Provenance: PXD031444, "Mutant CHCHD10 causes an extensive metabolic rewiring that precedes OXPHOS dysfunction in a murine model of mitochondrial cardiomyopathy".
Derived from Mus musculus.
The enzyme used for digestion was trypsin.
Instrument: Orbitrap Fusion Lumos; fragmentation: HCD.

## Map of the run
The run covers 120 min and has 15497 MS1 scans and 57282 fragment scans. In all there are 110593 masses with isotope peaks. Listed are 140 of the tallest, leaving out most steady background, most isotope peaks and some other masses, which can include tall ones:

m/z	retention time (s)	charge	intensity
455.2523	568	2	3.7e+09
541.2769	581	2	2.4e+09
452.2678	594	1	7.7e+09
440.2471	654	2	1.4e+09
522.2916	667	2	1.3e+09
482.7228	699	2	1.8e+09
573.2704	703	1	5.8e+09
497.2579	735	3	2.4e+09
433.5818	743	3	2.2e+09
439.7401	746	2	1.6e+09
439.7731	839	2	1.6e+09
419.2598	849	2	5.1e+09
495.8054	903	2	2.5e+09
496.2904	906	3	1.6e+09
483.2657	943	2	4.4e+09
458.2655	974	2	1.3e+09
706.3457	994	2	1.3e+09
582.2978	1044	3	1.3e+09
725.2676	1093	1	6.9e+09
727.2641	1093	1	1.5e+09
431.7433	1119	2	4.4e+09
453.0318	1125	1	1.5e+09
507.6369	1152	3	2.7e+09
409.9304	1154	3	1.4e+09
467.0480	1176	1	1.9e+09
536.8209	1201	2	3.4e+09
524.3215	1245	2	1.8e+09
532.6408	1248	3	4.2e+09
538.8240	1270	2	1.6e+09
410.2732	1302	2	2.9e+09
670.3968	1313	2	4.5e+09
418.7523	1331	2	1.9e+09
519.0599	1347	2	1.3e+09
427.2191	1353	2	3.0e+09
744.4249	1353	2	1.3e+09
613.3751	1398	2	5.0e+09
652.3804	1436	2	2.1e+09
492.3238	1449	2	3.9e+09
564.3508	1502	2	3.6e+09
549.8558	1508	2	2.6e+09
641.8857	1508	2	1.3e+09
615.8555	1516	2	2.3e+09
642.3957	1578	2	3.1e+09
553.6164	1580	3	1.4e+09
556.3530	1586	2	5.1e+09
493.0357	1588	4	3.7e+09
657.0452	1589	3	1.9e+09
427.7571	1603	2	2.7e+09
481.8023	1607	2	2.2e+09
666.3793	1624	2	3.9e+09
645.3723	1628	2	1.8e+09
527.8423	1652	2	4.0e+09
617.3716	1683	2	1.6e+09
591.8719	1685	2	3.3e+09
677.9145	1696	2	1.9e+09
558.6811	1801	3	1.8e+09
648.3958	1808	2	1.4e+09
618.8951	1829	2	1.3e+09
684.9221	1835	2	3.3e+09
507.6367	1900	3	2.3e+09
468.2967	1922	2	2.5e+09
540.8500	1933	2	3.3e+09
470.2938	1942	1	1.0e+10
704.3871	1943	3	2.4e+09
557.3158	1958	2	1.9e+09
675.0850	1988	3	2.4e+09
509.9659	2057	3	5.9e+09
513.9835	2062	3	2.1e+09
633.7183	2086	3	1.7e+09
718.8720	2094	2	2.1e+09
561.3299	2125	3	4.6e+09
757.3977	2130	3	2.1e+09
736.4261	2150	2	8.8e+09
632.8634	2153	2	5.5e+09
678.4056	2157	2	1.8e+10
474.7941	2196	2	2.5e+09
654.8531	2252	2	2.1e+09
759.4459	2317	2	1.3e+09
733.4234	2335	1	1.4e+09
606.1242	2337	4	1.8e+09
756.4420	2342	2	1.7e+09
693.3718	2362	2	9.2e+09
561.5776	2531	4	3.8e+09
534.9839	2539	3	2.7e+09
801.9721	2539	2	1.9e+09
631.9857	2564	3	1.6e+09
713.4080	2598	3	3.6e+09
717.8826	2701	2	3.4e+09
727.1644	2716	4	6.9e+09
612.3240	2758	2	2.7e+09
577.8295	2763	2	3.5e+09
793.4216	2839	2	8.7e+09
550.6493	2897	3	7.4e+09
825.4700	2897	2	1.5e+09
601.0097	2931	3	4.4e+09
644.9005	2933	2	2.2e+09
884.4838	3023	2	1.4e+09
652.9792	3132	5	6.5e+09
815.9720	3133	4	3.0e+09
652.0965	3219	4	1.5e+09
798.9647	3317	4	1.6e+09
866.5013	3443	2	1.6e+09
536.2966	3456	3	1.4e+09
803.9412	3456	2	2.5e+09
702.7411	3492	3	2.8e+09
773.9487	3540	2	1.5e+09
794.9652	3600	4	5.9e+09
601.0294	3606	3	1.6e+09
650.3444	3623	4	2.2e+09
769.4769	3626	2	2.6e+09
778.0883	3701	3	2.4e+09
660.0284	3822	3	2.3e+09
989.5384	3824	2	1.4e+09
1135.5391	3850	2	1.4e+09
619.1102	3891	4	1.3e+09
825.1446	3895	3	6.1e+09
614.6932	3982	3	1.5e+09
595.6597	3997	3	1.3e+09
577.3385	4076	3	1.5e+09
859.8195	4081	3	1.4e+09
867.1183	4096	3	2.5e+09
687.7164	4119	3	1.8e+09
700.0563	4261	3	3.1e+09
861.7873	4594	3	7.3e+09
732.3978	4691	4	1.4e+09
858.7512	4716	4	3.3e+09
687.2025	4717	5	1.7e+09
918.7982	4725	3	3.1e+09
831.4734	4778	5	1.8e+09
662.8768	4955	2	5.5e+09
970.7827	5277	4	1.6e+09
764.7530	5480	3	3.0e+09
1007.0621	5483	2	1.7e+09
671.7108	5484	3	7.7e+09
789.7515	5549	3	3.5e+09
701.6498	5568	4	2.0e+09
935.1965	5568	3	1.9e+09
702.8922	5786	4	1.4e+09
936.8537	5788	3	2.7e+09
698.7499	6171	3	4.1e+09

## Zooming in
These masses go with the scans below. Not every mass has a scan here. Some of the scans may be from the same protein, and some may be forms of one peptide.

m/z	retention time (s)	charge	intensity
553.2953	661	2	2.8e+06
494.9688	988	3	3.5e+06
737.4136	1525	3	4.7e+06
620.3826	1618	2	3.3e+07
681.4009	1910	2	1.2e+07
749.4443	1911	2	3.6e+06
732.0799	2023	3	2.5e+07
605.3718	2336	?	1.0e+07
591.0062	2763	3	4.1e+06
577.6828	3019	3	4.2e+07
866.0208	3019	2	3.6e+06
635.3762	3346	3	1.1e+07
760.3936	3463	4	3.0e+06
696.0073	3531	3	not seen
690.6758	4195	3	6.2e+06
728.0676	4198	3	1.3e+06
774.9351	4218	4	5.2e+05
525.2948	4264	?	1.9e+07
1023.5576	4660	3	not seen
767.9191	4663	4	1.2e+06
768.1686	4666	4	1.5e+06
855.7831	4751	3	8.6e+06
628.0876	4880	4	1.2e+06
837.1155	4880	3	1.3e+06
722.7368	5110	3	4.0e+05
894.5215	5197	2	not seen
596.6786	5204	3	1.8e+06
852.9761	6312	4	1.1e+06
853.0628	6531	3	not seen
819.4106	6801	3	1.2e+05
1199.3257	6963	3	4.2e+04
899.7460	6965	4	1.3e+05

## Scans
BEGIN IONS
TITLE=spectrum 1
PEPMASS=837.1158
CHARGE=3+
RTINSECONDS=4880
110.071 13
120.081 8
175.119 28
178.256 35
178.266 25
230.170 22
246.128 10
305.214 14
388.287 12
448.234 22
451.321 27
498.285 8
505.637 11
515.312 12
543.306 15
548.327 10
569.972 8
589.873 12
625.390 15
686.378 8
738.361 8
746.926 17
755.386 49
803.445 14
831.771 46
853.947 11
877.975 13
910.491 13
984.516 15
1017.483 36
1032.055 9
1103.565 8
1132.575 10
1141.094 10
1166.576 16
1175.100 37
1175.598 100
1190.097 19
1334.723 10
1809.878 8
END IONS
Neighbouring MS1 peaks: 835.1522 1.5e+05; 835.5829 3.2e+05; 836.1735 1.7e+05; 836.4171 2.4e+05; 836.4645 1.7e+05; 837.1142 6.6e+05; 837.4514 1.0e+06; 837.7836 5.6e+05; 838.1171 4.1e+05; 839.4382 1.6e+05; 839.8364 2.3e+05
Matches:
1. RLC[Carbamidomethyl]LPDFDK[TMTpro]QELLEC[Carbamidomethyl]IR [good]
Protein: Branched-chain-amino-acid aminotransferase, mitochondrial (Bcat2, O35855)
Fragment ions: immonium F = 120.08, y1 = 175.12, intact tag = 305.21, y3 = 448.23, a4 = 515.31, b4 = 543.31, b6-NH3 = 738.36, y9++ = 746.93, b6 = 755.39, y6 = 803.45, b11++ = 853.95, y11++ = 877.98, b12++ = 910.49, b8 = 1017.48

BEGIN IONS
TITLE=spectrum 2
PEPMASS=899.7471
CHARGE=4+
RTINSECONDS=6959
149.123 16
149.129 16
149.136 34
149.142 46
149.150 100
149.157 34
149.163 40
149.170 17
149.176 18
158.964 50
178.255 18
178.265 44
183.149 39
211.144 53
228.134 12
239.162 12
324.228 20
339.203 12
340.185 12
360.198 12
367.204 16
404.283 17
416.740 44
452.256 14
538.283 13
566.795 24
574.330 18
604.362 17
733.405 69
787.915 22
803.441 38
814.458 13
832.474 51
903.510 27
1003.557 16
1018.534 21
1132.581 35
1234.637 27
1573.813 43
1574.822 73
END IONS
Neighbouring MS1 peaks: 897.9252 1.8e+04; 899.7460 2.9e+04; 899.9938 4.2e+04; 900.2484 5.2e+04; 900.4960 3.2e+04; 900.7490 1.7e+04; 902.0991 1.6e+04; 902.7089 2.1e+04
Matches:
1. [TMTpro]-VAEEVADGGVGGILQPLIPLESGSSLTQTLNAR [good]
Protein: Microtubule-associated protein (Map4, A0A0G2JFH2)
Fragment ions: int(GGI) = 228.13, int(PLI) = 324.23, int(LQP) = 339.20, int(PLE) = 340.19, y3 = 360.20, b1 = 404.28, y5 = 574.33, b3 = 604.36, b4 = 733.41, y7 = 803.44, b5-H2O = 814.46, b5 = 832.47, b6 = 903.51, y9 = 1003.56, b7 = 1018.53, b9 = 1132.58, y12 = 1234.64, y15 = 1573.81, y15 isotope = 1574.82

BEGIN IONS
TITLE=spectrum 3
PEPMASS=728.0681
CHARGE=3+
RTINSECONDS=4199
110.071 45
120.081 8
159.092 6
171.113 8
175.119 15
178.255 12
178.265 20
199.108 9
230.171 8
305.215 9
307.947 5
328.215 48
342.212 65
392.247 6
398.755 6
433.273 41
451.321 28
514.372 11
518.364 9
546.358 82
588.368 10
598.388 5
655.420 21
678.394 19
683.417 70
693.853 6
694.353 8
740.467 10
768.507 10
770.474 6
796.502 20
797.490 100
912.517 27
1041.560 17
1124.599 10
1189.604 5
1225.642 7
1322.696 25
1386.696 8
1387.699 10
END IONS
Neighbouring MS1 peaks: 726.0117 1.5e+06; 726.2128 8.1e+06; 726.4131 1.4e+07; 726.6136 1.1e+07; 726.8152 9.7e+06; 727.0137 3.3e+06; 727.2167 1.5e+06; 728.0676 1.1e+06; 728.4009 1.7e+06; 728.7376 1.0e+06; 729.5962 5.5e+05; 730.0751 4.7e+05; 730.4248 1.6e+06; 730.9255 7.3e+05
Matches:
1. [TMTpro]-QLHIPTM[Oxidation]EN[Deamidated]GPELILR [good]
2. [TMTpro]-QLHIP[Oxidation]TMEN[Deamidated]GPELILR [speculative]
Protein: Branched-chain-amino-acid aminotransferase, mitochondrial (Bcat2, O35855)
Fragment ions, assuming the first: immonium H = 110.07, int(PT-CO) = 171.11, y1 = 175.12, int(PT) = 199.11, intact tag = 305.22, b3++ = 342.21, b4++ = 398.76, b1 = 433.27, y4 = 514.37, a2 = 518.36, b2 = 546.36, a3 = 655.42, b3 = 683.42, y12++ = 693.85, y12++ isotope = 694.35, y6 = 740.47, a4 = 768.51, b4 = 796.50, y7 = 797.49, y8 = 912.52, y9 = 1041.56, y10-CH4SO = 1124.60, y11-CH4SO = 1225.64, y12-CH4SO = 1322.70, y12 = 1386.70, y12 isotope = 1387.70

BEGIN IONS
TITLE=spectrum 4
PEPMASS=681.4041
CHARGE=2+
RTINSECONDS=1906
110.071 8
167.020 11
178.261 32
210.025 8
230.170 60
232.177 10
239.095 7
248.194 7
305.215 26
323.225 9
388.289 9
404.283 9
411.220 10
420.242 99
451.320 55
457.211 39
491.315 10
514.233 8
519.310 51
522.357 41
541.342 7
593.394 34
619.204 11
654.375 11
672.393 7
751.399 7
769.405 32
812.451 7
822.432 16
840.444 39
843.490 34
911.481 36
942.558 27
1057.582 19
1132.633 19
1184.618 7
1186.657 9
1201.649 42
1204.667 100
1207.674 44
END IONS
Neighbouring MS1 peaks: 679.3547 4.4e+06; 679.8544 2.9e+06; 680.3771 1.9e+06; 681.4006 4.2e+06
Matches:
1. [TMTpro]-DVYSAAK[TMTpro] [firm]
Protein: Influenza virus NS1A-binding protein homolog (Ivns1abp, Q920Q8)
Fragment ions: intact tag = 305.22, b1 = 420.24, y1 = 451.32, a2 = 491.32, b2 = 519.31, y2 = 522.36, y3 = 593.39, a3 = 654.38, p-H2O++ = 672.39, b4-H2O = 751.40, b4 = 769.41, a5 = 812.45, b5-H2O = 822.43, b5 = 840.44, y5 = 843.49, b6 = 911.48, y6 = 942.56

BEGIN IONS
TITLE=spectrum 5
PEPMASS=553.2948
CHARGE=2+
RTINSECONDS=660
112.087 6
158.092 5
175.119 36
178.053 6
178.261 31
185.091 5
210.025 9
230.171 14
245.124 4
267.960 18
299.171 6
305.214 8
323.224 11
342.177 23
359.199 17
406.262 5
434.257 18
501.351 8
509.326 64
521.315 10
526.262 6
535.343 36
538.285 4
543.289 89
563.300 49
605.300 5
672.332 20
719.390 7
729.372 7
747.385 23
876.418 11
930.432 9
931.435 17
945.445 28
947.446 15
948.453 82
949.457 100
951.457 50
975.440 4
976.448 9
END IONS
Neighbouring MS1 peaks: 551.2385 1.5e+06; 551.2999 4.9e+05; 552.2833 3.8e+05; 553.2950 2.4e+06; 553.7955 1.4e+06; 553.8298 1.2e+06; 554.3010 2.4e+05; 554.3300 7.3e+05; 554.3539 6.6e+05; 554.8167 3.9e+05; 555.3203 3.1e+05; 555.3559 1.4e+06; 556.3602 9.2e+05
Matches:
1. [TMTpro]-EEPSPSR [good]
Protein: Adenylyl cyclase-associated protein 2 (Cap2, Q9CYT6)
Fragment ions: immonium R-NH3 = 112.09, y1-NH3 = 158.09, y1 = 175.12, y2-NH3 = 245.12, intact tag = 305.21, y3-NH3 = 342.18, a1 = 406.26, b1 = 434.26, y5-NH3 = 526.26, y5 = 543.29, b2 = 563.30, y6 = 672.33, a4 = 719.39, b4-H2O = 729.37, b4 = 747.39

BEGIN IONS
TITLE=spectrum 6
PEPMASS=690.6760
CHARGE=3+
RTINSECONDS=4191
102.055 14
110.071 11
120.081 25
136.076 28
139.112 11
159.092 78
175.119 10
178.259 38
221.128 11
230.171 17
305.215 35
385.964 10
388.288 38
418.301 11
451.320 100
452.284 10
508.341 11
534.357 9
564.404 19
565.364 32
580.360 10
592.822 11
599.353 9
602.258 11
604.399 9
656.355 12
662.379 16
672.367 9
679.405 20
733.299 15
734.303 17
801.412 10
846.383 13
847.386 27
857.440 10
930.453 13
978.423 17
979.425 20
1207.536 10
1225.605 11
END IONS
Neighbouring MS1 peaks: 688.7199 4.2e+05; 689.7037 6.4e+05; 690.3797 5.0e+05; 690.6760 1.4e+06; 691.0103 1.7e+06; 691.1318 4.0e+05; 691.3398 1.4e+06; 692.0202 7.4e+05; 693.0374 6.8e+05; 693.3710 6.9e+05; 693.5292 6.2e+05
Matches:
1. TFTDHMLMVEWNNK[TMTpro] [good]
Protein: Branched-chain-amino-acid aminotransferase, mitochondrial (Bcat2, O35855)
Fragment ions: immonium E = 102.06, immonium H = 110.07, immonium F = 120.08, immonium W = 159.09, a2 = 221.13, intact tag = 305.22, y1 = 451.32, y2 = 565.36, b5 = 602.26, y3-NH3 = 662.38, y3 = 679.41, b6 = 733.30, b7 = 846.38

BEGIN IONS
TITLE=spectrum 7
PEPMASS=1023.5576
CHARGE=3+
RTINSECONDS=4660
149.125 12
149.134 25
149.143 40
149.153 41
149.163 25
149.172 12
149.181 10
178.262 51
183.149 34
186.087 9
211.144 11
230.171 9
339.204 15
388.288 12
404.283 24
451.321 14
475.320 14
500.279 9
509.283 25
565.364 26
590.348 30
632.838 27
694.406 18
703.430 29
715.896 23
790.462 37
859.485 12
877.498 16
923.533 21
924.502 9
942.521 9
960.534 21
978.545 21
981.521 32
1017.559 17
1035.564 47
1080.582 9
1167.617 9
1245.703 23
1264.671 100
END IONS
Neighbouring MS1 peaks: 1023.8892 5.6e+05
Matches:
1. [TMTpro]-VADLSSTGPIQGAGFVPSVGTEENK[TMTpro] [firm]
Protein: Microtubule-associated protein (Map4, A0A0G2JFH2)
Fragment ions: int(PI-CO) = 183.15, int(QG) = 186.09, int(PI) = 211.14, int(PIQ) = 339.20, b1 = 404.28, y1 = 451.32, b2 = 475.32, y2 = 565.36, b3 = 590.35, y9++ = 632.84, y3 = 694.41, b4 = 703.43, b5 = 790.46, b6-H2O = 859.49, b6 = 877.50, y5 = 924.50, b7-H2O = 960.53, b7 = 978.55, y6 = 981.52, b8 = 1035.56, y7 = 1080.58, y8 = 1167.62, b10 = 1245.70, y9 = 1264.67

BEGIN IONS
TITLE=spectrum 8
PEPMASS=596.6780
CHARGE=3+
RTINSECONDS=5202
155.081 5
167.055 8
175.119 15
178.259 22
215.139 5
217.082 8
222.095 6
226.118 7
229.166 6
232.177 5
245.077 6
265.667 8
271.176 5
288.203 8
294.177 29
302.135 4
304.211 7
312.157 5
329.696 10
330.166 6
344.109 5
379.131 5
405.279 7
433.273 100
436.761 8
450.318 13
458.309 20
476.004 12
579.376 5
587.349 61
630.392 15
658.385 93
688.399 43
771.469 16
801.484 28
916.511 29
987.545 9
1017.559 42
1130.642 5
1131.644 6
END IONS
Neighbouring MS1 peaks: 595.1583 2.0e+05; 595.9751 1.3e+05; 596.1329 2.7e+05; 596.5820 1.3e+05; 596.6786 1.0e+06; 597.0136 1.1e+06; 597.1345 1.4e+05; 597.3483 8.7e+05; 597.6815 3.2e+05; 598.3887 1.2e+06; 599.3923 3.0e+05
Matches:
1. [TMTpro]-QPGAITDLTEAVLR [firm]
Protein: Microtubule-associated protein (Map4, A0A0G2JFH2)
Fragment ions: int(PG) = 155.08, y1 = 175.12, int(IT) = 215.14, int(TD) = 217.08, int(PGA) = 226.12, y2-NH3 = 271.18, y2 = 288.20, y5++ = 294.18, int(TEA) = 302.14, int(ITD-H2O) = 312.16, int(ITD) = 330.17, a1 = 405.28, b1 = 433.27, y4 = 458.31, b3 = 587.35, a4 = 630.39, b4 = 658.39, y6 = 688.40, b5 = 771.47, y7 = 801.48, y8 = 916.51, b7 = 987.55, y9 = 1017.56, y10 = 1130.64, y10 isotope = 1131.64

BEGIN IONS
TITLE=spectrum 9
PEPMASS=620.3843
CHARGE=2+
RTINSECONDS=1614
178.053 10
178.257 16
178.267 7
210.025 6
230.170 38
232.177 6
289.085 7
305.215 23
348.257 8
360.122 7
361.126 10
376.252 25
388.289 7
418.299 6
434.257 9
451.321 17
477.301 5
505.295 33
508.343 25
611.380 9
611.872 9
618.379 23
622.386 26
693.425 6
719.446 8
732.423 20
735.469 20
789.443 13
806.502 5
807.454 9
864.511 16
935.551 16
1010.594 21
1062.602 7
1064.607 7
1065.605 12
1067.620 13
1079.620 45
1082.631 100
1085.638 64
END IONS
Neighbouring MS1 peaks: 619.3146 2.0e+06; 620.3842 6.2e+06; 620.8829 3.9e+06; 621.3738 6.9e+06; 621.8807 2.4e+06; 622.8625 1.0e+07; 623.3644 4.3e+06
Matches:
1. [TMTpro]-EALGGGK[TMTpro] [firm]
Protein: Myosin light chain kinase 2, skeletal/cardiac muscle (Mylk2, Q8VCR8)
Fragment ions: intact tag = 305.22, b1 = 434.26, y1 = 451.32, a2 = 477.30, b2 = 505.30, y2 = 508.34, p-H2O++ = 611.38, p-NH3++ = 611.87, b3 = 618.38, y4 = 622.39, b5 = 732.42, y5 = 735.47, b6 = 789.44, y6 = 806.50

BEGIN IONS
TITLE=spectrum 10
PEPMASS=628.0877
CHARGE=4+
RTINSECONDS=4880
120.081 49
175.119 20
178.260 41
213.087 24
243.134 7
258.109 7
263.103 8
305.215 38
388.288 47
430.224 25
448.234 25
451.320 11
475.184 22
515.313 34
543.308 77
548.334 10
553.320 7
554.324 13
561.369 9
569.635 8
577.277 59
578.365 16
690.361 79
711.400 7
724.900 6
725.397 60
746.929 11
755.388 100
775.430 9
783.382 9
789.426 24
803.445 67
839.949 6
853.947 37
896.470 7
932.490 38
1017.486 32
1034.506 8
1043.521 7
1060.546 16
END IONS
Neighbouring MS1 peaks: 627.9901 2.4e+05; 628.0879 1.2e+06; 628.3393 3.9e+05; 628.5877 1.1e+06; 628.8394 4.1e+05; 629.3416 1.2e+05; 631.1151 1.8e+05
Same neutral mass as scan 1, at another charge and at about the same time. Shared peaks include that scan's b4, b6, b8, b11++, y1, y3, y6 and y9++.
Matches:
1. RLC[Carbamidomethyl]LPDFDK[TMTpro]QELLEC[Carbamidomethyl]IR [firm]
Protein: Branched-chain-amino-acid aminotransferase, mitochondrial (Bcat2, O35855)
Fragment ions: immonium F = 120.08, y1 = 175.12, int(PD) = 213.09, int(EL) = 243.13, int(QE) = 258.11, int(DF) = 263.10, intact tag = 305.22, b3 = 430.22, y3 = 448.23, int(PDFD) = 475.18, a4 = 515.31, b4 = 543.31, int(DK[TMTpro]) = 548.33, int(K[TMTpro]Q) = 561.37, b11+++ = 569.64, y4 = 577.28, y5 = 690.36, b9++ = 725.40, y9++ = 746.93, b6 = 755.39, b10++ = 789.43, y6 = 803.45, b11++ = 853.95, y7 = 932.49, b8 = 1017.49, y8-NH3 = 1043.52, y8 = 1060.55

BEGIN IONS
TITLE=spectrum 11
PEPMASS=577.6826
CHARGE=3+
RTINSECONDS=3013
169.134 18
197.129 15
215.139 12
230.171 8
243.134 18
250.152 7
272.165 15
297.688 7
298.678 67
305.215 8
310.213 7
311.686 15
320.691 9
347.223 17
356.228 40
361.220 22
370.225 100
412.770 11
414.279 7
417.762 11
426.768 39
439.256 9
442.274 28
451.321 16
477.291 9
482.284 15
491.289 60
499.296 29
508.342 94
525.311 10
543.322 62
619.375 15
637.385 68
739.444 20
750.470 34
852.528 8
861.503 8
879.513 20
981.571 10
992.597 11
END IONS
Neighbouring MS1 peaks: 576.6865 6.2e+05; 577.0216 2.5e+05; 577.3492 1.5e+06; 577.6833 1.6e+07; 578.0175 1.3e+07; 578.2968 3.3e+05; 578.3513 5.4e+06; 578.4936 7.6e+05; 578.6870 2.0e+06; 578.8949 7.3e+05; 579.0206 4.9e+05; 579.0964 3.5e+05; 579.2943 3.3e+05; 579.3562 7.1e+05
Matches:
1. [TMTpro]-HTPVLELEGK[TMTpro] [firm]
Protein: Adenylyl cyclase-associated protein 2 (Cap2, Q9CYT6)
Fragment ions: int(PV-CO) = 169.13, int(PV) = 197.13, int(LE-CO) = 215.14, int(LE) = 243.13, b2++ = 272.17, intact tag = 305.22, int(PVL) = 310.21, b3-H2O++ = 311.69, b3++ = 320.69, b4-H2O++ = 361.22, b4++ = 370.23, a1 = 414.28, b5-H2O++ = 417.76, b5++ = 426.77, int(PVLE) = 439.26, b1 = 442.27, y1 = 451.32, b6-H2O++ = 482.28, b6++ = 491.29, y2 = 508.34, b2-H2O = 525.31, b2 = 543.32, y3-H2O = 619.38, y3 = 637.39, b4 = 739.44, y4 = 750.47, b5 = 852.53, y5-H2O = 861.50, y5 = 879.51, b6 = 981.57, y6 = 992.60

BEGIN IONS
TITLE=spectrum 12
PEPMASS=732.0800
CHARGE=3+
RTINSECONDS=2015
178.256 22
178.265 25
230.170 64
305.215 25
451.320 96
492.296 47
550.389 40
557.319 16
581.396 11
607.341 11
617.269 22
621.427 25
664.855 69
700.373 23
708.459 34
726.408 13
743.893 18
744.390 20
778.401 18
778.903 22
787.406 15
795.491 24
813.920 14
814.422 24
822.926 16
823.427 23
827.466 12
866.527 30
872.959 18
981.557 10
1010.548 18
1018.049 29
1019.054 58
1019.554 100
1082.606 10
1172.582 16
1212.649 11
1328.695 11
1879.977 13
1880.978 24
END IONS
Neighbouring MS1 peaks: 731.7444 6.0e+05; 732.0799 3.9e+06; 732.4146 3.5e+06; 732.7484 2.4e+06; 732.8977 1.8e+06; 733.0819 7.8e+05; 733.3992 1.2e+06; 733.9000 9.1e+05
Matches:
1. [TMTpro]-K[TMTpro]MDETDASSAVK[TMTpro] [firm]
Protein: TAR DNA-binding protein 43 (Tardbp, Q921F2)
Fragment ions: intact tag = 305.22, y1 = 451.32, b3++ = 492.30, y2 = 550.39, b5++ = 607.34, y3 = 621.43, b6++ = 664.86, b7++ = 700.37, y4 = 708.46, p-NH3+++ = 726.41, b8++ = 743.89, b8++ isotope = 744.39, b9-H2O++ = 778.40, b9-H2O++ isotope = 778.90, b9++ = 787.41, y5 = 795.49, b10-H2O++ = 813.92, b10-H2O++ isotope = 814.42, b10++ = 822.93, b10++ isotope = 823.43, y6 = 866.53, y7 = 981.56, y8 = 1082.61, b6 = 1328.70

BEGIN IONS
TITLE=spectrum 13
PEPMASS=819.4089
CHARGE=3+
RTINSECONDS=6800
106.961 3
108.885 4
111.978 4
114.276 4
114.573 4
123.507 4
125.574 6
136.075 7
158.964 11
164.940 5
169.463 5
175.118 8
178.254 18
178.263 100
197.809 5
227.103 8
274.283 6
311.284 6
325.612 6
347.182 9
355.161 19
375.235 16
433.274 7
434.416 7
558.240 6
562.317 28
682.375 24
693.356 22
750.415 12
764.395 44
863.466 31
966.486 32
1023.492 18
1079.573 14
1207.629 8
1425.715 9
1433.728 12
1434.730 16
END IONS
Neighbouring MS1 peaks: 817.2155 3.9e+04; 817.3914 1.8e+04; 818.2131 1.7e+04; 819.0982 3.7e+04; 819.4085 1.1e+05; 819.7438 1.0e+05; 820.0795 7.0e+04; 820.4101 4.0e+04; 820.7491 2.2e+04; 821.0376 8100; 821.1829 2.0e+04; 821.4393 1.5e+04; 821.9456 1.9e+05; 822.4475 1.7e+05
Matches:
1. [TMTpro]-QEMAVC[Carbamidomethyl]PEQLSEFLDSLR [firm]
Protein: N-terminal EF-hand calcium-binding protein 2 (Necab2, Q91ZP9)
Fragment ions: y1 = 175.12, int(PE) = 227.10, int(PEQ) = 355.16, y3 = 375.24, b1 = 433.27, b2 = 562.32, b3 = 693.36, y6 = 750.42, b4 = 764.40, b5 = 863.47, y8 = 966.49, b6 = 1023.49, y9 = 1079.57, y10 = 1207.63, y12 = 1433.73, y12 isotope = 1434.73

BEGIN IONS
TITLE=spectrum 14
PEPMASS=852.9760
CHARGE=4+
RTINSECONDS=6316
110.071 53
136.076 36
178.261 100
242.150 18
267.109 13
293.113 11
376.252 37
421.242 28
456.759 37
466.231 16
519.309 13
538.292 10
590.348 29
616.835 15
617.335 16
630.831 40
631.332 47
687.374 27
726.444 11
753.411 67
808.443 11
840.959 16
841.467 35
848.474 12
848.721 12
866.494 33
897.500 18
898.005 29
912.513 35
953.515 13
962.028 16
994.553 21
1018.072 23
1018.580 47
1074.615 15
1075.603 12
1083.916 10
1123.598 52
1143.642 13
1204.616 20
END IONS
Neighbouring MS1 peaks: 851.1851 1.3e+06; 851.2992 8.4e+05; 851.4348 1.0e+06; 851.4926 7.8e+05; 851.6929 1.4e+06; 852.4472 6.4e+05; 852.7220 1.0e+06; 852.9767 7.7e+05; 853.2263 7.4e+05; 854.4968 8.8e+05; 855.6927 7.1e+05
Matches:
1. [TMTpro]-VDAYIQEHLLQISEEEEFLK[TMTpro]LPR isolated at M+1 [good]
Protein: Influenza virus NS1A-binding protein homolog (Ivns1abp, Q920Q8)
Fragment ions: immonium H = 110.07, immonium Y = 136.08, int(IQ) = 242.15, int(EH) = 267.11, b2 = 519.31, b3 = 590.35, b8++ = 630.83, b8++ isotope = 631.33, b9++ = 687.37, b4 = 753.41, y11++ = 840.96, y11++ isotope = 841.47, p-NH3++++ = 848.47, p-NH3++++ isotope = 848.72, b5 = 866.49, y12++ = 897.50, y12++ isotope = 898.01, b6 = 994.55, y14++ = 1018.07, y14++ isotope = 1018.58, y15++ = 1074.62, b7 = 1123.60

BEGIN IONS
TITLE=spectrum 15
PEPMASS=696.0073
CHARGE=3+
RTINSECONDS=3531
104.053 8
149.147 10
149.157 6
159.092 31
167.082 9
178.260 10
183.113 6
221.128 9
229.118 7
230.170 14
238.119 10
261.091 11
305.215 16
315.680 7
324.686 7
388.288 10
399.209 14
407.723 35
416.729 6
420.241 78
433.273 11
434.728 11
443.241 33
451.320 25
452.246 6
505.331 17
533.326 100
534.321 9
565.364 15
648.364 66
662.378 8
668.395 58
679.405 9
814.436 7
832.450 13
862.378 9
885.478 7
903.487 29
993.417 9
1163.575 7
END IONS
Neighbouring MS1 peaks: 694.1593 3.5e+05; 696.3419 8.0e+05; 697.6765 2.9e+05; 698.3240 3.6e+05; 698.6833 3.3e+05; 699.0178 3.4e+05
Against scan 6, this peptide measures about 15.99 Da heavier. Shared peaks include that scan's y1, y2 and y3. Shifted by that mass: that scan's b7 to 862.38.
Matches:
1. TFTDHM[Oxidation]LMVEWNNK[TMTpro] [fair]
2. TFTDH[Oxidation]MLMVEWNNK[TMTpro] [speculative]
Protein: Branched-chain-amino-acid aminotransferase, mitochondrial (Bcat2, O35855), if the peptide is right
Fragment ions, assuming the first: immonium M = 104.05, immonium W = 159.09, a2 = 221.13, intact tag = 305.22, y1 = 451.32, y2 = 565.36, y3-NH3 = 662.38, y3 = 679.41, b7 = 862.38, b8 = 993.42

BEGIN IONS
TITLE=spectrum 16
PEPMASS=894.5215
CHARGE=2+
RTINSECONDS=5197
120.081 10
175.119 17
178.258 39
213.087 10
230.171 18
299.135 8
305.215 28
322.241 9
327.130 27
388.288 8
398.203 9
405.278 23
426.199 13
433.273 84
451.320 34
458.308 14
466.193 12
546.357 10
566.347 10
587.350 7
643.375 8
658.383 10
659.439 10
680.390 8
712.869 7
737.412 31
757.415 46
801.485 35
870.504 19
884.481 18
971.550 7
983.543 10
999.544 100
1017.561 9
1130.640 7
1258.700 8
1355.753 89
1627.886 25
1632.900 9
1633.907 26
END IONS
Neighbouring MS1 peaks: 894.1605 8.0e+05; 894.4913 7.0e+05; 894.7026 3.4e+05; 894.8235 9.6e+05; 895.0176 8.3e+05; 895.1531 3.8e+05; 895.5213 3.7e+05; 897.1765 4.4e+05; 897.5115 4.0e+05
The same neutral mass as scan 8, at another charge and at about the same time. The peaks in common include scan 8's b1, b3, b4, y1, y4, y7, y9 and y10.
Matches:
1. [TMTpro]-QPGAITDLTEAVLR [good]
Protein: Microtubule-associated protein (Map4, A0A0G2JFH2)
Fragment ions: y1 = 175.12, intact tag = 305.22, a1 = 405.28, b1 = 433.27, y4 = 458.31, b3 = 587.35, b4 = 658.38, y7 = 801.49, y9-H2O = 999.54, y9 = 1017.56, y10 = 1130.64, y12 = 1258.70, y13 = 1355.75

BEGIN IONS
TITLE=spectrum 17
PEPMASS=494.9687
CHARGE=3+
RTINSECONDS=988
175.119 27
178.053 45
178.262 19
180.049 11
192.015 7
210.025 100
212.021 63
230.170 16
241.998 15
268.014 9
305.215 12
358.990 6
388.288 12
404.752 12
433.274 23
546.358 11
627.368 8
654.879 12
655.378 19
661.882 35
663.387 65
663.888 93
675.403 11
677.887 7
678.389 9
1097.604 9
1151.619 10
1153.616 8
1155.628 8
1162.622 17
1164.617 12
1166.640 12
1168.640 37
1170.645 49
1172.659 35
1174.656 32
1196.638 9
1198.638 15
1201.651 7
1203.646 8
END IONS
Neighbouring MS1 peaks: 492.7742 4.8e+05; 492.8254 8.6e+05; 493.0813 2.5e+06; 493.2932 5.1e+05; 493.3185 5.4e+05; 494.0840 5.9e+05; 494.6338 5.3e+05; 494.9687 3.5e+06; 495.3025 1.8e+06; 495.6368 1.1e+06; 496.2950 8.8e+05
Matches:
1. [TMTpro]-QLENSK[TMTpro]R [good]
Protein: Cdc42-interacting protein 4 (Trip10, Q8CJ53)
Fragment ions: y1 = 175.12, intact tag = 305.22, y4++ = 404.75, b1 = 433.27, b2 = 546.36, b3 = 675.40

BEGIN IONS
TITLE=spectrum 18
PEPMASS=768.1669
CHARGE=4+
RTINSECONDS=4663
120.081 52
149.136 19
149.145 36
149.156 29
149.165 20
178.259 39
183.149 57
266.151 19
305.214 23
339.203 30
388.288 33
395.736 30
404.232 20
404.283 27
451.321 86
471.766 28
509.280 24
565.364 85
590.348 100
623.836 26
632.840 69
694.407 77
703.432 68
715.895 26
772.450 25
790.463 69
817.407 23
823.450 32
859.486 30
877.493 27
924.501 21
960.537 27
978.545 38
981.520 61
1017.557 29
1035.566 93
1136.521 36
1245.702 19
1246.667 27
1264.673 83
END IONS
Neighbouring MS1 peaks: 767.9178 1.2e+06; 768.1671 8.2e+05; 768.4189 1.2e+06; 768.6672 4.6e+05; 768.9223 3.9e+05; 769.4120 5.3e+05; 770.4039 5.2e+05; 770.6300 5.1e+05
Matches:
1. [TMTpro]-VADLSSTGPIQGAGFVPSVGTEENK[TMTpro] isolated at M+1 [firm]
Protein: Microtubule-associated protein (Map4, A0A0G2JFH2)
Fragment ions: immonium F = 120.08, intact tag = 305.21, int(PIQ) = 339.20, b1 = 404.28, y1 = 451.32, y2 = 565.36, b3 = 590.35, y9-H2O++ = 623.84, y9++ = 632.84, y3 = 694.41, b4 = 703.43, b5-H2O = 772.45, b5 = 790.46, y4 = 823.45, b6-H2O = 859.49, b6 = 877.49, y5 = 924.50, b7-H2O = 960.54, b7 = 978.55, y6 = 981.52, b8 = 1035.57, b10 = 1245.70, y9-H2O = 1246.67, y9 = 1264.67

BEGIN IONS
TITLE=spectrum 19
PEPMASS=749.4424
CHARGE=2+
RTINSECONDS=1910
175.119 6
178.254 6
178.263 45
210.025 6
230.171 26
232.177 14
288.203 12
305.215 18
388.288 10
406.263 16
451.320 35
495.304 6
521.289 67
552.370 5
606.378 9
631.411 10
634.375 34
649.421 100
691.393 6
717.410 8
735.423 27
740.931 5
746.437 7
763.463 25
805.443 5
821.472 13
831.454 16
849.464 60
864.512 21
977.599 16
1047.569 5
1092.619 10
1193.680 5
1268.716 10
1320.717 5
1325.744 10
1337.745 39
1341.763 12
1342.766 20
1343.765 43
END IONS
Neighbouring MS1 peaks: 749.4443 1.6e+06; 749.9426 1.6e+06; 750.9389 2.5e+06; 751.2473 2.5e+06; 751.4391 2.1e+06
Matches:
1. [TMTpro]-TDITNPTK[TMTpro] [firm]
Protein: Microtubule-associated protein (Map4, A0A0G2JFH2)
Fragment ions: intact tag = 305.22, b1 = 406.26, y1 = 451.32, b2 = 521.29, y2 = 552.37, a3 = 606.38, y3-H2O = 631.41, b3 = 634.38, y3 = 649.42, b4-H2O = 717.41, b4 = 735.42, p-NH3++ = 740.93, y4-NH3 = 746.44, y4 = 763.46, a5 = 821.47, b5-H2O = 831.45, b5 = 849.46, y5 = 864.51, y6 = 977.60, b7 = 1047.57, y7 = 1092.62

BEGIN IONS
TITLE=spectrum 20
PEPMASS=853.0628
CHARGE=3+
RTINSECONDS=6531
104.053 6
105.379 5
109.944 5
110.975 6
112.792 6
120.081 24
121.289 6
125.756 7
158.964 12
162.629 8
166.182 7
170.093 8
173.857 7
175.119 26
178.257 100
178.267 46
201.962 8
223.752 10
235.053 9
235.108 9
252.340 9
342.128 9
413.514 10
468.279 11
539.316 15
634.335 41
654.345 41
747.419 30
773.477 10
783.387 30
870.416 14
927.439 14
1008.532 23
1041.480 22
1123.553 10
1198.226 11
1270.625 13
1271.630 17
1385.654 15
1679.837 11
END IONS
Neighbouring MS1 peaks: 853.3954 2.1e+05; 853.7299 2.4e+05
Matches:
1. [TMTpro]-YADESGNMDFDNFISC[Carbamidomethyl]LVR [firm]
Protein: Calpain small subunit 1 (Capns1, O88456)
Fragment ions: immonium M = 104.05, immonium F = 120.08, y1 = 175.12, b1 = 468.28, b2 = 539.32, y5 = 634.34, b3 = 654.35, y6 = 747.42, b4 = 783.39, b5 = 870.42, b6 = 927.44, y8 = 1008.53, b7 = 1041.48, y9 = 1123.55, y10 = 1270.63, y10 isotope = 1271.63, y11 = 1385.65

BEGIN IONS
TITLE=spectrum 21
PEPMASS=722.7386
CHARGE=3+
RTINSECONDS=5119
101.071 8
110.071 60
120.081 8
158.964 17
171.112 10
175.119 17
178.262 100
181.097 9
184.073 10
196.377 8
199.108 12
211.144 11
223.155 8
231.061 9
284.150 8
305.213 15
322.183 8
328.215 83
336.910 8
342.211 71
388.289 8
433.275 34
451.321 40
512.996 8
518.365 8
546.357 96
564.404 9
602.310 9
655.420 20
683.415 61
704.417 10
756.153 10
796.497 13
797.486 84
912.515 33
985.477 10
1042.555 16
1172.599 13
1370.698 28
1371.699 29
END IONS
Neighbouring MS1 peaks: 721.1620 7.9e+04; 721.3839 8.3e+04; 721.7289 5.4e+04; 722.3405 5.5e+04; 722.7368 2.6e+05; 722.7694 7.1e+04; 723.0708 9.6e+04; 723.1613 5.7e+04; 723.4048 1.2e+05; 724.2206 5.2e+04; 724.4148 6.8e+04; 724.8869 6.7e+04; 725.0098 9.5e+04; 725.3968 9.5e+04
Compared with scan 3, the neutral mass is about 15.99 Da lighter. Recurring here: scan 3's b1, b2, b3, b3++, b4, y1, y7 and y8. Shifted by that mass: scan 3's y12 to 1370.70.
Matches:
1. [TMTpro]-QLHIPTMEN[Deamidated]GPELILR [firm]
Protein: Branched-chain-amino-acid aminotransferase, mitochondrial (Bcat2, O35855)
Fragment ions: immonium Q = 101.07, immonium H = 110.07, int(PT-CO) = 171.11, y1 = 175.12, int(PT-H2O) = 181.10, int(PT) = 199.11, int(IP) = 211.14, intact tag = 305.21, b3++ = 342.21, b1 = 433.28, a2 = 518.37, b2 = 546.36, a3 = 655.42, b3 = 683.42, b4 = 796.50, y7 = 797.49, y8 = 912.52, y10 = 1172.60, y12 = 1370.70, y12 isotope = 1371.70

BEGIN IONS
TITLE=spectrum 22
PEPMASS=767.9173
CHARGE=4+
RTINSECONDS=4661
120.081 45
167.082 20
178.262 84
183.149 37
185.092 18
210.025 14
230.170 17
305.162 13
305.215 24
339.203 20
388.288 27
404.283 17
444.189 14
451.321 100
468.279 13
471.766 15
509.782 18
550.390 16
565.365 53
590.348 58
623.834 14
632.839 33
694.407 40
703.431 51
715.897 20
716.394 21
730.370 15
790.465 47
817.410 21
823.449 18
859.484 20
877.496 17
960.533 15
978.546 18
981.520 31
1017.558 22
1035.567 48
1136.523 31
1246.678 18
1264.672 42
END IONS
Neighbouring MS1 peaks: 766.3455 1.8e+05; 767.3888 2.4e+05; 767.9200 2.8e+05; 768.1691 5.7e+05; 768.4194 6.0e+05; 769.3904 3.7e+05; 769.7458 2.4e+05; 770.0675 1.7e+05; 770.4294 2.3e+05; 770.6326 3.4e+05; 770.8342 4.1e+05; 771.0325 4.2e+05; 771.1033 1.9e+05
The same neutral mass as scan 7, in a different charge state and at about the same time. Shared peaks include scan 7's b7, b8, y1, y2, y3, y6, y9 and y9++.
Matches:
1. [TMTpro]-VADLSSTGPIQGAGFVPSVGTEENK[TMTpro] [firm]
Protein: Microtubule-associated protein (Map4, A0A0G2JFH2)
Fragment ions: immonium F = 120.08, int(PS-H2O) = 167.08, int(PS) = 185.09, intact tag = 305.22, int(PIQ) = 339.20, b1 = 404.28, y1 = 451.32, y2 = 565.37, b3 = 590.35, y9-H2O++ = 623.83, y9++ = 632.84, y3 = 694.41, b4 = 703.43, b5 = 790.47, y4 = 823.45, b6-H2O = 859.48, b6 = 877.50, b7-H2O = 960.53, b7 = 978.55, y6 = 981.52, b8 = 1035.57, y9 = 1264.67

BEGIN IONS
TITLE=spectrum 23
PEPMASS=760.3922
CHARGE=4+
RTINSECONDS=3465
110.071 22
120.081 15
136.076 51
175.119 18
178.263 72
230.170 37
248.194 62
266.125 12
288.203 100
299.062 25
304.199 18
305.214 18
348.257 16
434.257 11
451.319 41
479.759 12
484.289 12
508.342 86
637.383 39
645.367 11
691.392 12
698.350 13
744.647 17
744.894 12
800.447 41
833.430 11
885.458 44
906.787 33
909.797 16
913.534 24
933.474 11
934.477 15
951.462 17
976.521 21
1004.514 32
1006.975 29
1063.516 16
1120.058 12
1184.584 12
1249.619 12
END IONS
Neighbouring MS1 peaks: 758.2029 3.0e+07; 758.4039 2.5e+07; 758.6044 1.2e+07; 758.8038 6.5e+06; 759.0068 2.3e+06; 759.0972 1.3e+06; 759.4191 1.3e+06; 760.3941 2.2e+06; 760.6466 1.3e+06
Matches:
1. VREVFGSGTAC[Carbamidomethyl]QVC[Carbamidomethyl]PVHQILYEGK[TMTpro] [good]
Protein: Branched-chain-amino-acid aminotransferase, mitochondrial (Bcat2, O35855)
Fragment ions: immonium H = 110.07, b2-NH3++ = 120.08, immonium Y = 136.08, int(HQ) = 266.13, intact tag = 305.21, y1 = 451.32, b4 = 484.29, y2 = 508.34, y3 = 637.38, y4 = 800.45, y21+++ = 885.46, y5 = 913.53, b9 = 933.47, a10 = 976.52, b10 = 1004.51, b18++ = 1006.98, b19++ = 1063.52, b20++ = 1120.06

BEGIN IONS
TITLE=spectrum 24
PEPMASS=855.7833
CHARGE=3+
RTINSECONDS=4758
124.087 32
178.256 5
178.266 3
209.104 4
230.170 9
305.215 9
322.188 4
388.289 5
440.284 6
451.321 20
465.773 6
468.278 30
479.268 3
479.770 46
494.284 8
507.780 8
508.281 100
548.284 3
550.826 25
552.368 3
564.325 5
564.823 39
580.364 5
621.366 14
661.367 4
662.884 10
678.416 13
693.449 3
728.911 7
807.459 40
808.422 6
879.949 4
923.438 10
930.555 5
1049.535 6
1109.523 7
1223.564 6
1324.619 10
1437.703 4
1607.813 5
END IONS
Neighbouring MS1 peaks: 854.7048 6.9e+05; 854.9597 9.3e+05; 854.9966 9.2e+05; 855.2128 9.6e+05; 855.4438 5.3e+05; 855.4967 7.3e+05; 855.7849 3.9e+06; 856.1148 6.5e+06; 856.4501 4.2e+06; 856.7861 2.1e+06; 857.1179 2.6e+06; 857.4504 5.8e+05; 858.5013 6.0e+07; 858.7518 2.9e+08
Matches:
1. [TMTpro]-YNPEN[Deamidated]NTWTLIAPMNVARR [tentative]
Protein: Influenza virus NS1A-binding protein homolog (Ivns1abp, Q920Q8), if the peptide is right
Fragment ions: intact tag = 305.22, a1 = 440.28, b1 = 468.28, y11++ = 621.37, b3-H2O = 661.37, b4 = 808.42, b5 = 923.44, y18++ = 1049.54, b8 = 1324.62

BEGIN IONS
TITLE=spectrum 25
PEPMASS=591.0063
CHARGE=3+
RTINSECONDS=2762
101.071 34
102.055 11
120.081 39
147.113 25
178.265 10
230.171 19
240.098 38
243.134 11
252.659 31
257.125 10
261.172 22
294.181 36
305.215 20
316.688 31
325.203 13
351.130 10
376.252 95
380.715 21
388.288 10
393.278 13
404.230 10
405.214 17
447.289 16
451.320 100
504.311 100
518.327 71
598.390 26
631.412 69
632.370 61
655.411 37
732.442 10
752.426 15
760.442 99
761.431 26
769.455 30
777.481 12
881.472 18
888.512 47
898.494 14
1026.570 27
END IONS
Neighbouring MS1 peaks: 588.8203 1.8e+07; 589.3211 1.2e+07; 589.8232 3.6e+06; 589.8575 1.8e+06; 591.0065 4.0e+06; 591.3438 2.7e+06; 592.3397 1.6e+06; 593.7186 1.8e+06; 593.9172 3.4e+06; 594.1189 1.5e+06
Matches:
1. [TMTpro]-AQQQLENGFK[TMTpro] [firm]
Protein: Cdc42-interacting protein 4 (Trip10, Q8CJ53)
Fragment ions: immonium Q = 101.07, immonium E = 102.06, immonium F = 120.08, int(LE) = 243.13, int(QQ) = 257.13, intact tag = 305.22, b1 = 376.25, y1 = 451.32, b2 = 504.31, y2 = 598.39, b3 = 632.37, y3 = 655.41, y4-NH3 = 752.43, y4 = 769.46, y5-NH3 = 881.47, y5 = 898.49

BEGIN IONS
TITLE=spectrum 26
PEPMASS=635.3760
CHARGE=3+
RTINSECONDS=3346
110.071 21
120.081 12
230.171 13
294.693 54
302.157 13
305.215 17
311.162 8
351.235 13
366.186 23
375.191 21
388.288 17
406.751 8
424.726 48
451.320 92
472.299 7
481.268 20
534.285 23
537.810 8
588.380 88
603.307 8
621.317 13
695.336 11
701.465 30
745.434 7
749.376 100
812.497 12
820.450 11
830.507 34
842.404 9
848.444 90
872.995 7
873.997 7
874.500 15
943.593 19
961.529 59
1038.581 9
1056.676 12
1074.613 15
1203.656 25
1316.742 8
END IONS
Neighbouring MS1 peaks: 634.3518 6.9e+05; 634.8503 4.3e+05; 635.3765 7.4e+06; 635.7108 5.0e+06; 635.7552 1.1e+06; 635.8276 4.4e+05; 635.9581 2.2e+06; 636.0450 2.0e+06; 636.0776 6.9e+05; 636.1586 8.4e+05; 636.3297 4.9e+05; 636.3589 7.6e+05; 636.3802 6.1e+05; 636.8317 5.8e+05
Matches:
1. [TMTpro]-NDSQVLIELHK[TMTpro] [firm]
Protein: Cdc42-interacting protein 4 (Trip10, Q8CJ53)
Fragment ions: immonium H = 110.07, y2++ = 294.69, intact tag = 305.22, y3++ = 351.24, y4-H2O++ = 406.75, y1 = 451.32, y5++ = 472.30, b2 = 534.29, y2 = 588.38, b3-H2O = 603.31, b3 = 621.32, y3 = 701.47, b4 = 749.38, y4-H2O = 812.50, a5 = 820.45, y4 = 830.51, b5 = 848.44, y5 = 943.59, b6 = 961.53, y6 = 1056.68, b7 = 1074.61, b8 = 1203.66, b9 = 1316.74

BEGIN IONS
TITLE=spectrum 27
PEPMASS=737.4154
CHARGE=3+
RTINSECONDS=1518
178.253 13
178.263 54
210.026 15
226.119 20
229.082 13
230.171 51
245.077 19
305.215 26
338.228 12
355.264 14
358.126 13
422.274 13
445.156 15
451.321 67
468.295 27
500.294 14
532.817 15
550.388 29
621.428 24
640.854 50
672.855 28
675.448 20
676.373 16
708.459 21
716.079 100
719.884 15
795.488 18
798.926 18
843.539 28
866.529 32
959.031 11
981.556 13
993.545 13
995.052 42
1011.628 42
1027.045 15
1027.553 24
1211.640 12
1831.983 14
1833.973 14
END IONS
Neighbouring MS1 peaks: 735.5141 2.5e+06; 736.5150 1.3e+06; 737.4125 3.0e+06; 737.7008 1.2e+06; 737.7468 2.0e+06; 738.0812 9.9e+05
Compared with scan 12, the neutral mass is about 16.01 Da heavier. Recurring here: that scan's y1, y2, y3, y4, y5, y6 and y7. Shifted by that mass, divided by the ion's charge: scan 12's b3++ to 500.29, b6++ to 672.86.
Matches:
1. [TMTpro]-K[TMTpro]M[Oxidation]DETDASSAVK[TMTpro] [good]
Protein: TAR DNA-binding protein 43 (Tardbp, Q921F2)
Fragment ions: intact tag = 305.22, y1 = 451.32, b3++ = 500.29, y2 = 550.39, y3 = 621.43, b6++ = 672.86, y4 = 708.46, p-CH4SO+++ = 716.08, y5 = 795.49, y6 = 866.53, y7 = 981.56, y9 = 1211.64

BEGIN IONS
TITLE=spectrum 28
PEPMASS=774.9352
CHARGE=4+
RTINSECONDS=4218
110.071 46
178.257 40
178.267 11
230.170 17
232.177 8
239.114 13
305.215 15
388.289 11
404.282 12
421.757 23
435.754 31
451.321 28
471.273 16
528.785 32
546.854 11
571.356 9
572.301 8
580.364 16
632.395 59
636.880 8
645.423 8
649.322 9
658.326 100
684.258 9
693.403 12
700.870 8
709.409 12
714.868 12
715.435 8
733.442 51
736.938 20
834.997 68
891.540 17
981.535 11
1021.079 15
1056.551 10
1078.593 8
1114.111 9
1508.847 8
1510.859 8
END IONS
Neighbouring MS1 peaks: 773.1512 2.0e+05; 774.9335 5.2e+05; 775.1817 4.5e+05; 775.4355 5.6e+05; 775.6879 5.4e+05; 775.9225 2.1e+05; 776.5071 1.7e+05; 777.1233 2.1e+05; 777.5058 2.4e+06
Matches:
1. [TMTpro]-VLDTHADSGDLPVSLMK[TMTpro]EEK[TMTpro] [firm]
Protein: Microtubule-associated protein (Map4, A0A0G2JFH2)
Fragment ions: immonium H = 110.07, int(TH) = 239.11, intact tag = 305.22, b1 = 404.28, b5++ = 435.75, y1 = 451.32, b6++ = 471.27, b7++ = 528.79, y4++ = 571.36, b8++ = 572.30, y2 = 580.36, b3 = 632.40, y5++ = 636.88, b10-H2O++ = 649.32, b10++ = 658.33, y3 = 709.41, b11++ = 714.87, b4-H2O = 715.44, b4 = 733.44, y7++ = 736.94, y9++ = 835.00, y10++ = 891.54, y13++ = 1021.08, y14++ = 1078.59, y15++ = 1114.11

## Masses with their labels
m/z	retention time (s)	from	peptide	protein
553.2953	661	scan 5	[TMTpro]-EEPSPSR	Cap2
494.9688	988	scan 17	[TMTpro]-QLENSK[TMTpro]R	Trip10
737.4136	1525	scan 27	[TMTpro]-K[TMTpro]M[Oxidation]DETDASSAVK[TMTpro]	Tardbp
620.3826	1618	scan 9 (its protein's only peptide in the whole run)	[TMTpro]-EALGGGK[TMTpro]	Mylk2 (rests on one peptide)
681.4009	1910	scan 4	[TMTpro]-DVYSAAK[TMTpro]	Ivns1abp
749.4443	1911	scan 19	[TMTpro]-TDITNPTK[TMTpro]	Map4
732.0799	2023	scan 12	[TMTpro]-K[TMTpro]MDETDASSAVK[TMTpro]	Tardbp
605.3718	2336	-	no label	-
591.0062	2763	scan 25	[TMTpro]-AQQQLENGFK[TMTpro]	Trip10
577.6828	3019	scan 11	[TMTpro]-HTPVLELEGK[TMTpro]	Cap2
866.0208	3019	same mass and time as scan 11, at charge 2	[TMTpro]-HTPVLELEGK[TMTpro]	Cap2
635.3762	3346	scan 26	[TMTpro]-NDSQVLIELHK[TMTpro]	Trip10
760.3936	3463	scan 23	VREVFGSGTAC[Carbamidomethyl]QVC[Carbamidomethyl]PVHQILYEGK[TMTpro]	Bcat2
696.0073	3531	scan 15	TFTDHM[Oxidation]LMVEWNNK[TMTpro] (uncertain)	Bcat2, if the peptide is right
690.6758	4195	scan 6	TFTDHMLMVEWNNK[TMTpro]	Bcat2
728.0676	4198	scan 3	[TMTpro]-QLHIPTM[Oxidation]EN[Deamidated]GPELILR (site uncertain)	Bcat2
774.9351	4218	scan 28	[TMTpro]-VLDTHADSGDLPVSLMK[TMTpro]EEK[TMTpro]	Map4
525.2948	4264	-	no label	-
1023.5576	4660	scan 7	[TMTpro]-VADLSSTGPIQGAGFVPSVGTEENK[TMTpro]	Map4
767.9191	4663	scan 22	[TMTpro]-VADLSSTGPIQGAGFVPSVGTEENK[TMTpro]	Map4
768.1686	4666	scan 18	[TMTpro]-VADLSSTGPIQGAGFVPSVGTEENK[TMTpro] isolated at M+1	Map4
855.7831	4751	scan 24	[TMTpro]-YNPEN[Deamidated]NTWTLIAPMNVARR (only a guess)	Ivns1abp, if the peptide is right
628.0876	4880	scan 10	RLC[Carbamidomethyl]LPDFDK[TMTpro]QELLEC[Carbamidomethyl]IR	Bcat2
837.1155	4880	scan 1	RLC[Carbamidomethyl]LPDFDK[TMTpro]QELLEC[Carbamidomethyl]IR	Bcat2
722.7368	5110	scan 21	[TMTpro]-QLHIPTMEN[Deamidated]GPELILR	Bcat2
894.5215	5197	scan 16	[TMTpro]-QPGAITDLTEAVLR	Map4
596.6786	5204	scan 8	[TMTpro]-QPGAITDLTEAVLR	Map4
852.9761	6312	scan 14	[TMTpro]-VDAYIQEHLLQISEEEEFLK[TMTpro]LPR isolated at M+1	Ivns1abp
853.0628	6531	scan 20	[TMTpro]-YADESGNMDFDNFISC[Carbamidomethyl]LVR	Capns1
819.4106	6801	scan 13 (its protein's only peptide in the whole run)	[TMTpro]-QEMAVC[Carbamidomethyl]PEQLSEFLDSLR	Necab2 (rests on one peptide)
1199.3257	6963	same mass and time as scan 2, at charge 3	[TMTpro]-VAEEVADGGVGGILQPLIPLESGSSLTQTLNAR	Map4
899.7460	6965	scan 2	[TMTpro]-VAEEVADGGVGGILQPLIPLESGSSLTQTLNAR	Map4

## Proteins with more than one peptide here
- Scans 1, 3, 6, 10, 21 and 23: 4 peptides of Branched-chain-amino-acid aminotransferase, mitochondrial (Bcat2, O35855). These scans cover residues 60-73, 134-150 and 333-372 of its 393 residues. Scan 15 may belong here too.
- Scans 2, 7, 8, 16, 18, 19, 22 and 28: 5 peptides of Microtubule-associated protein (Map4, A0A0G2JFH2). These scans cover residues 457-503, 648-672, 707-714 and 909-928 of its 1441 residues.
- Scans 4 and 14: 2 peptides of Influenza virus NS1A-binding protein homolog (Ivns1abp, Q920Q8). These scans cover residues 104-110 and 153-175 of its 642 residues. Scan 24 may belong here too.
- Scans 5 and 11: 2 peptides of Adenylyl cyclase-associated protein 2 (Cap2, Q9CYT6). These scans cover residues 254-260 and 320-329 of its 476 residues.
- Scans 17, 25 and 26: 3 peptides of Cdc42-interacting protein 4 (Trip10, Q8CJ53). These scans cover residues 123-139 and 263-273 of its 603 residues.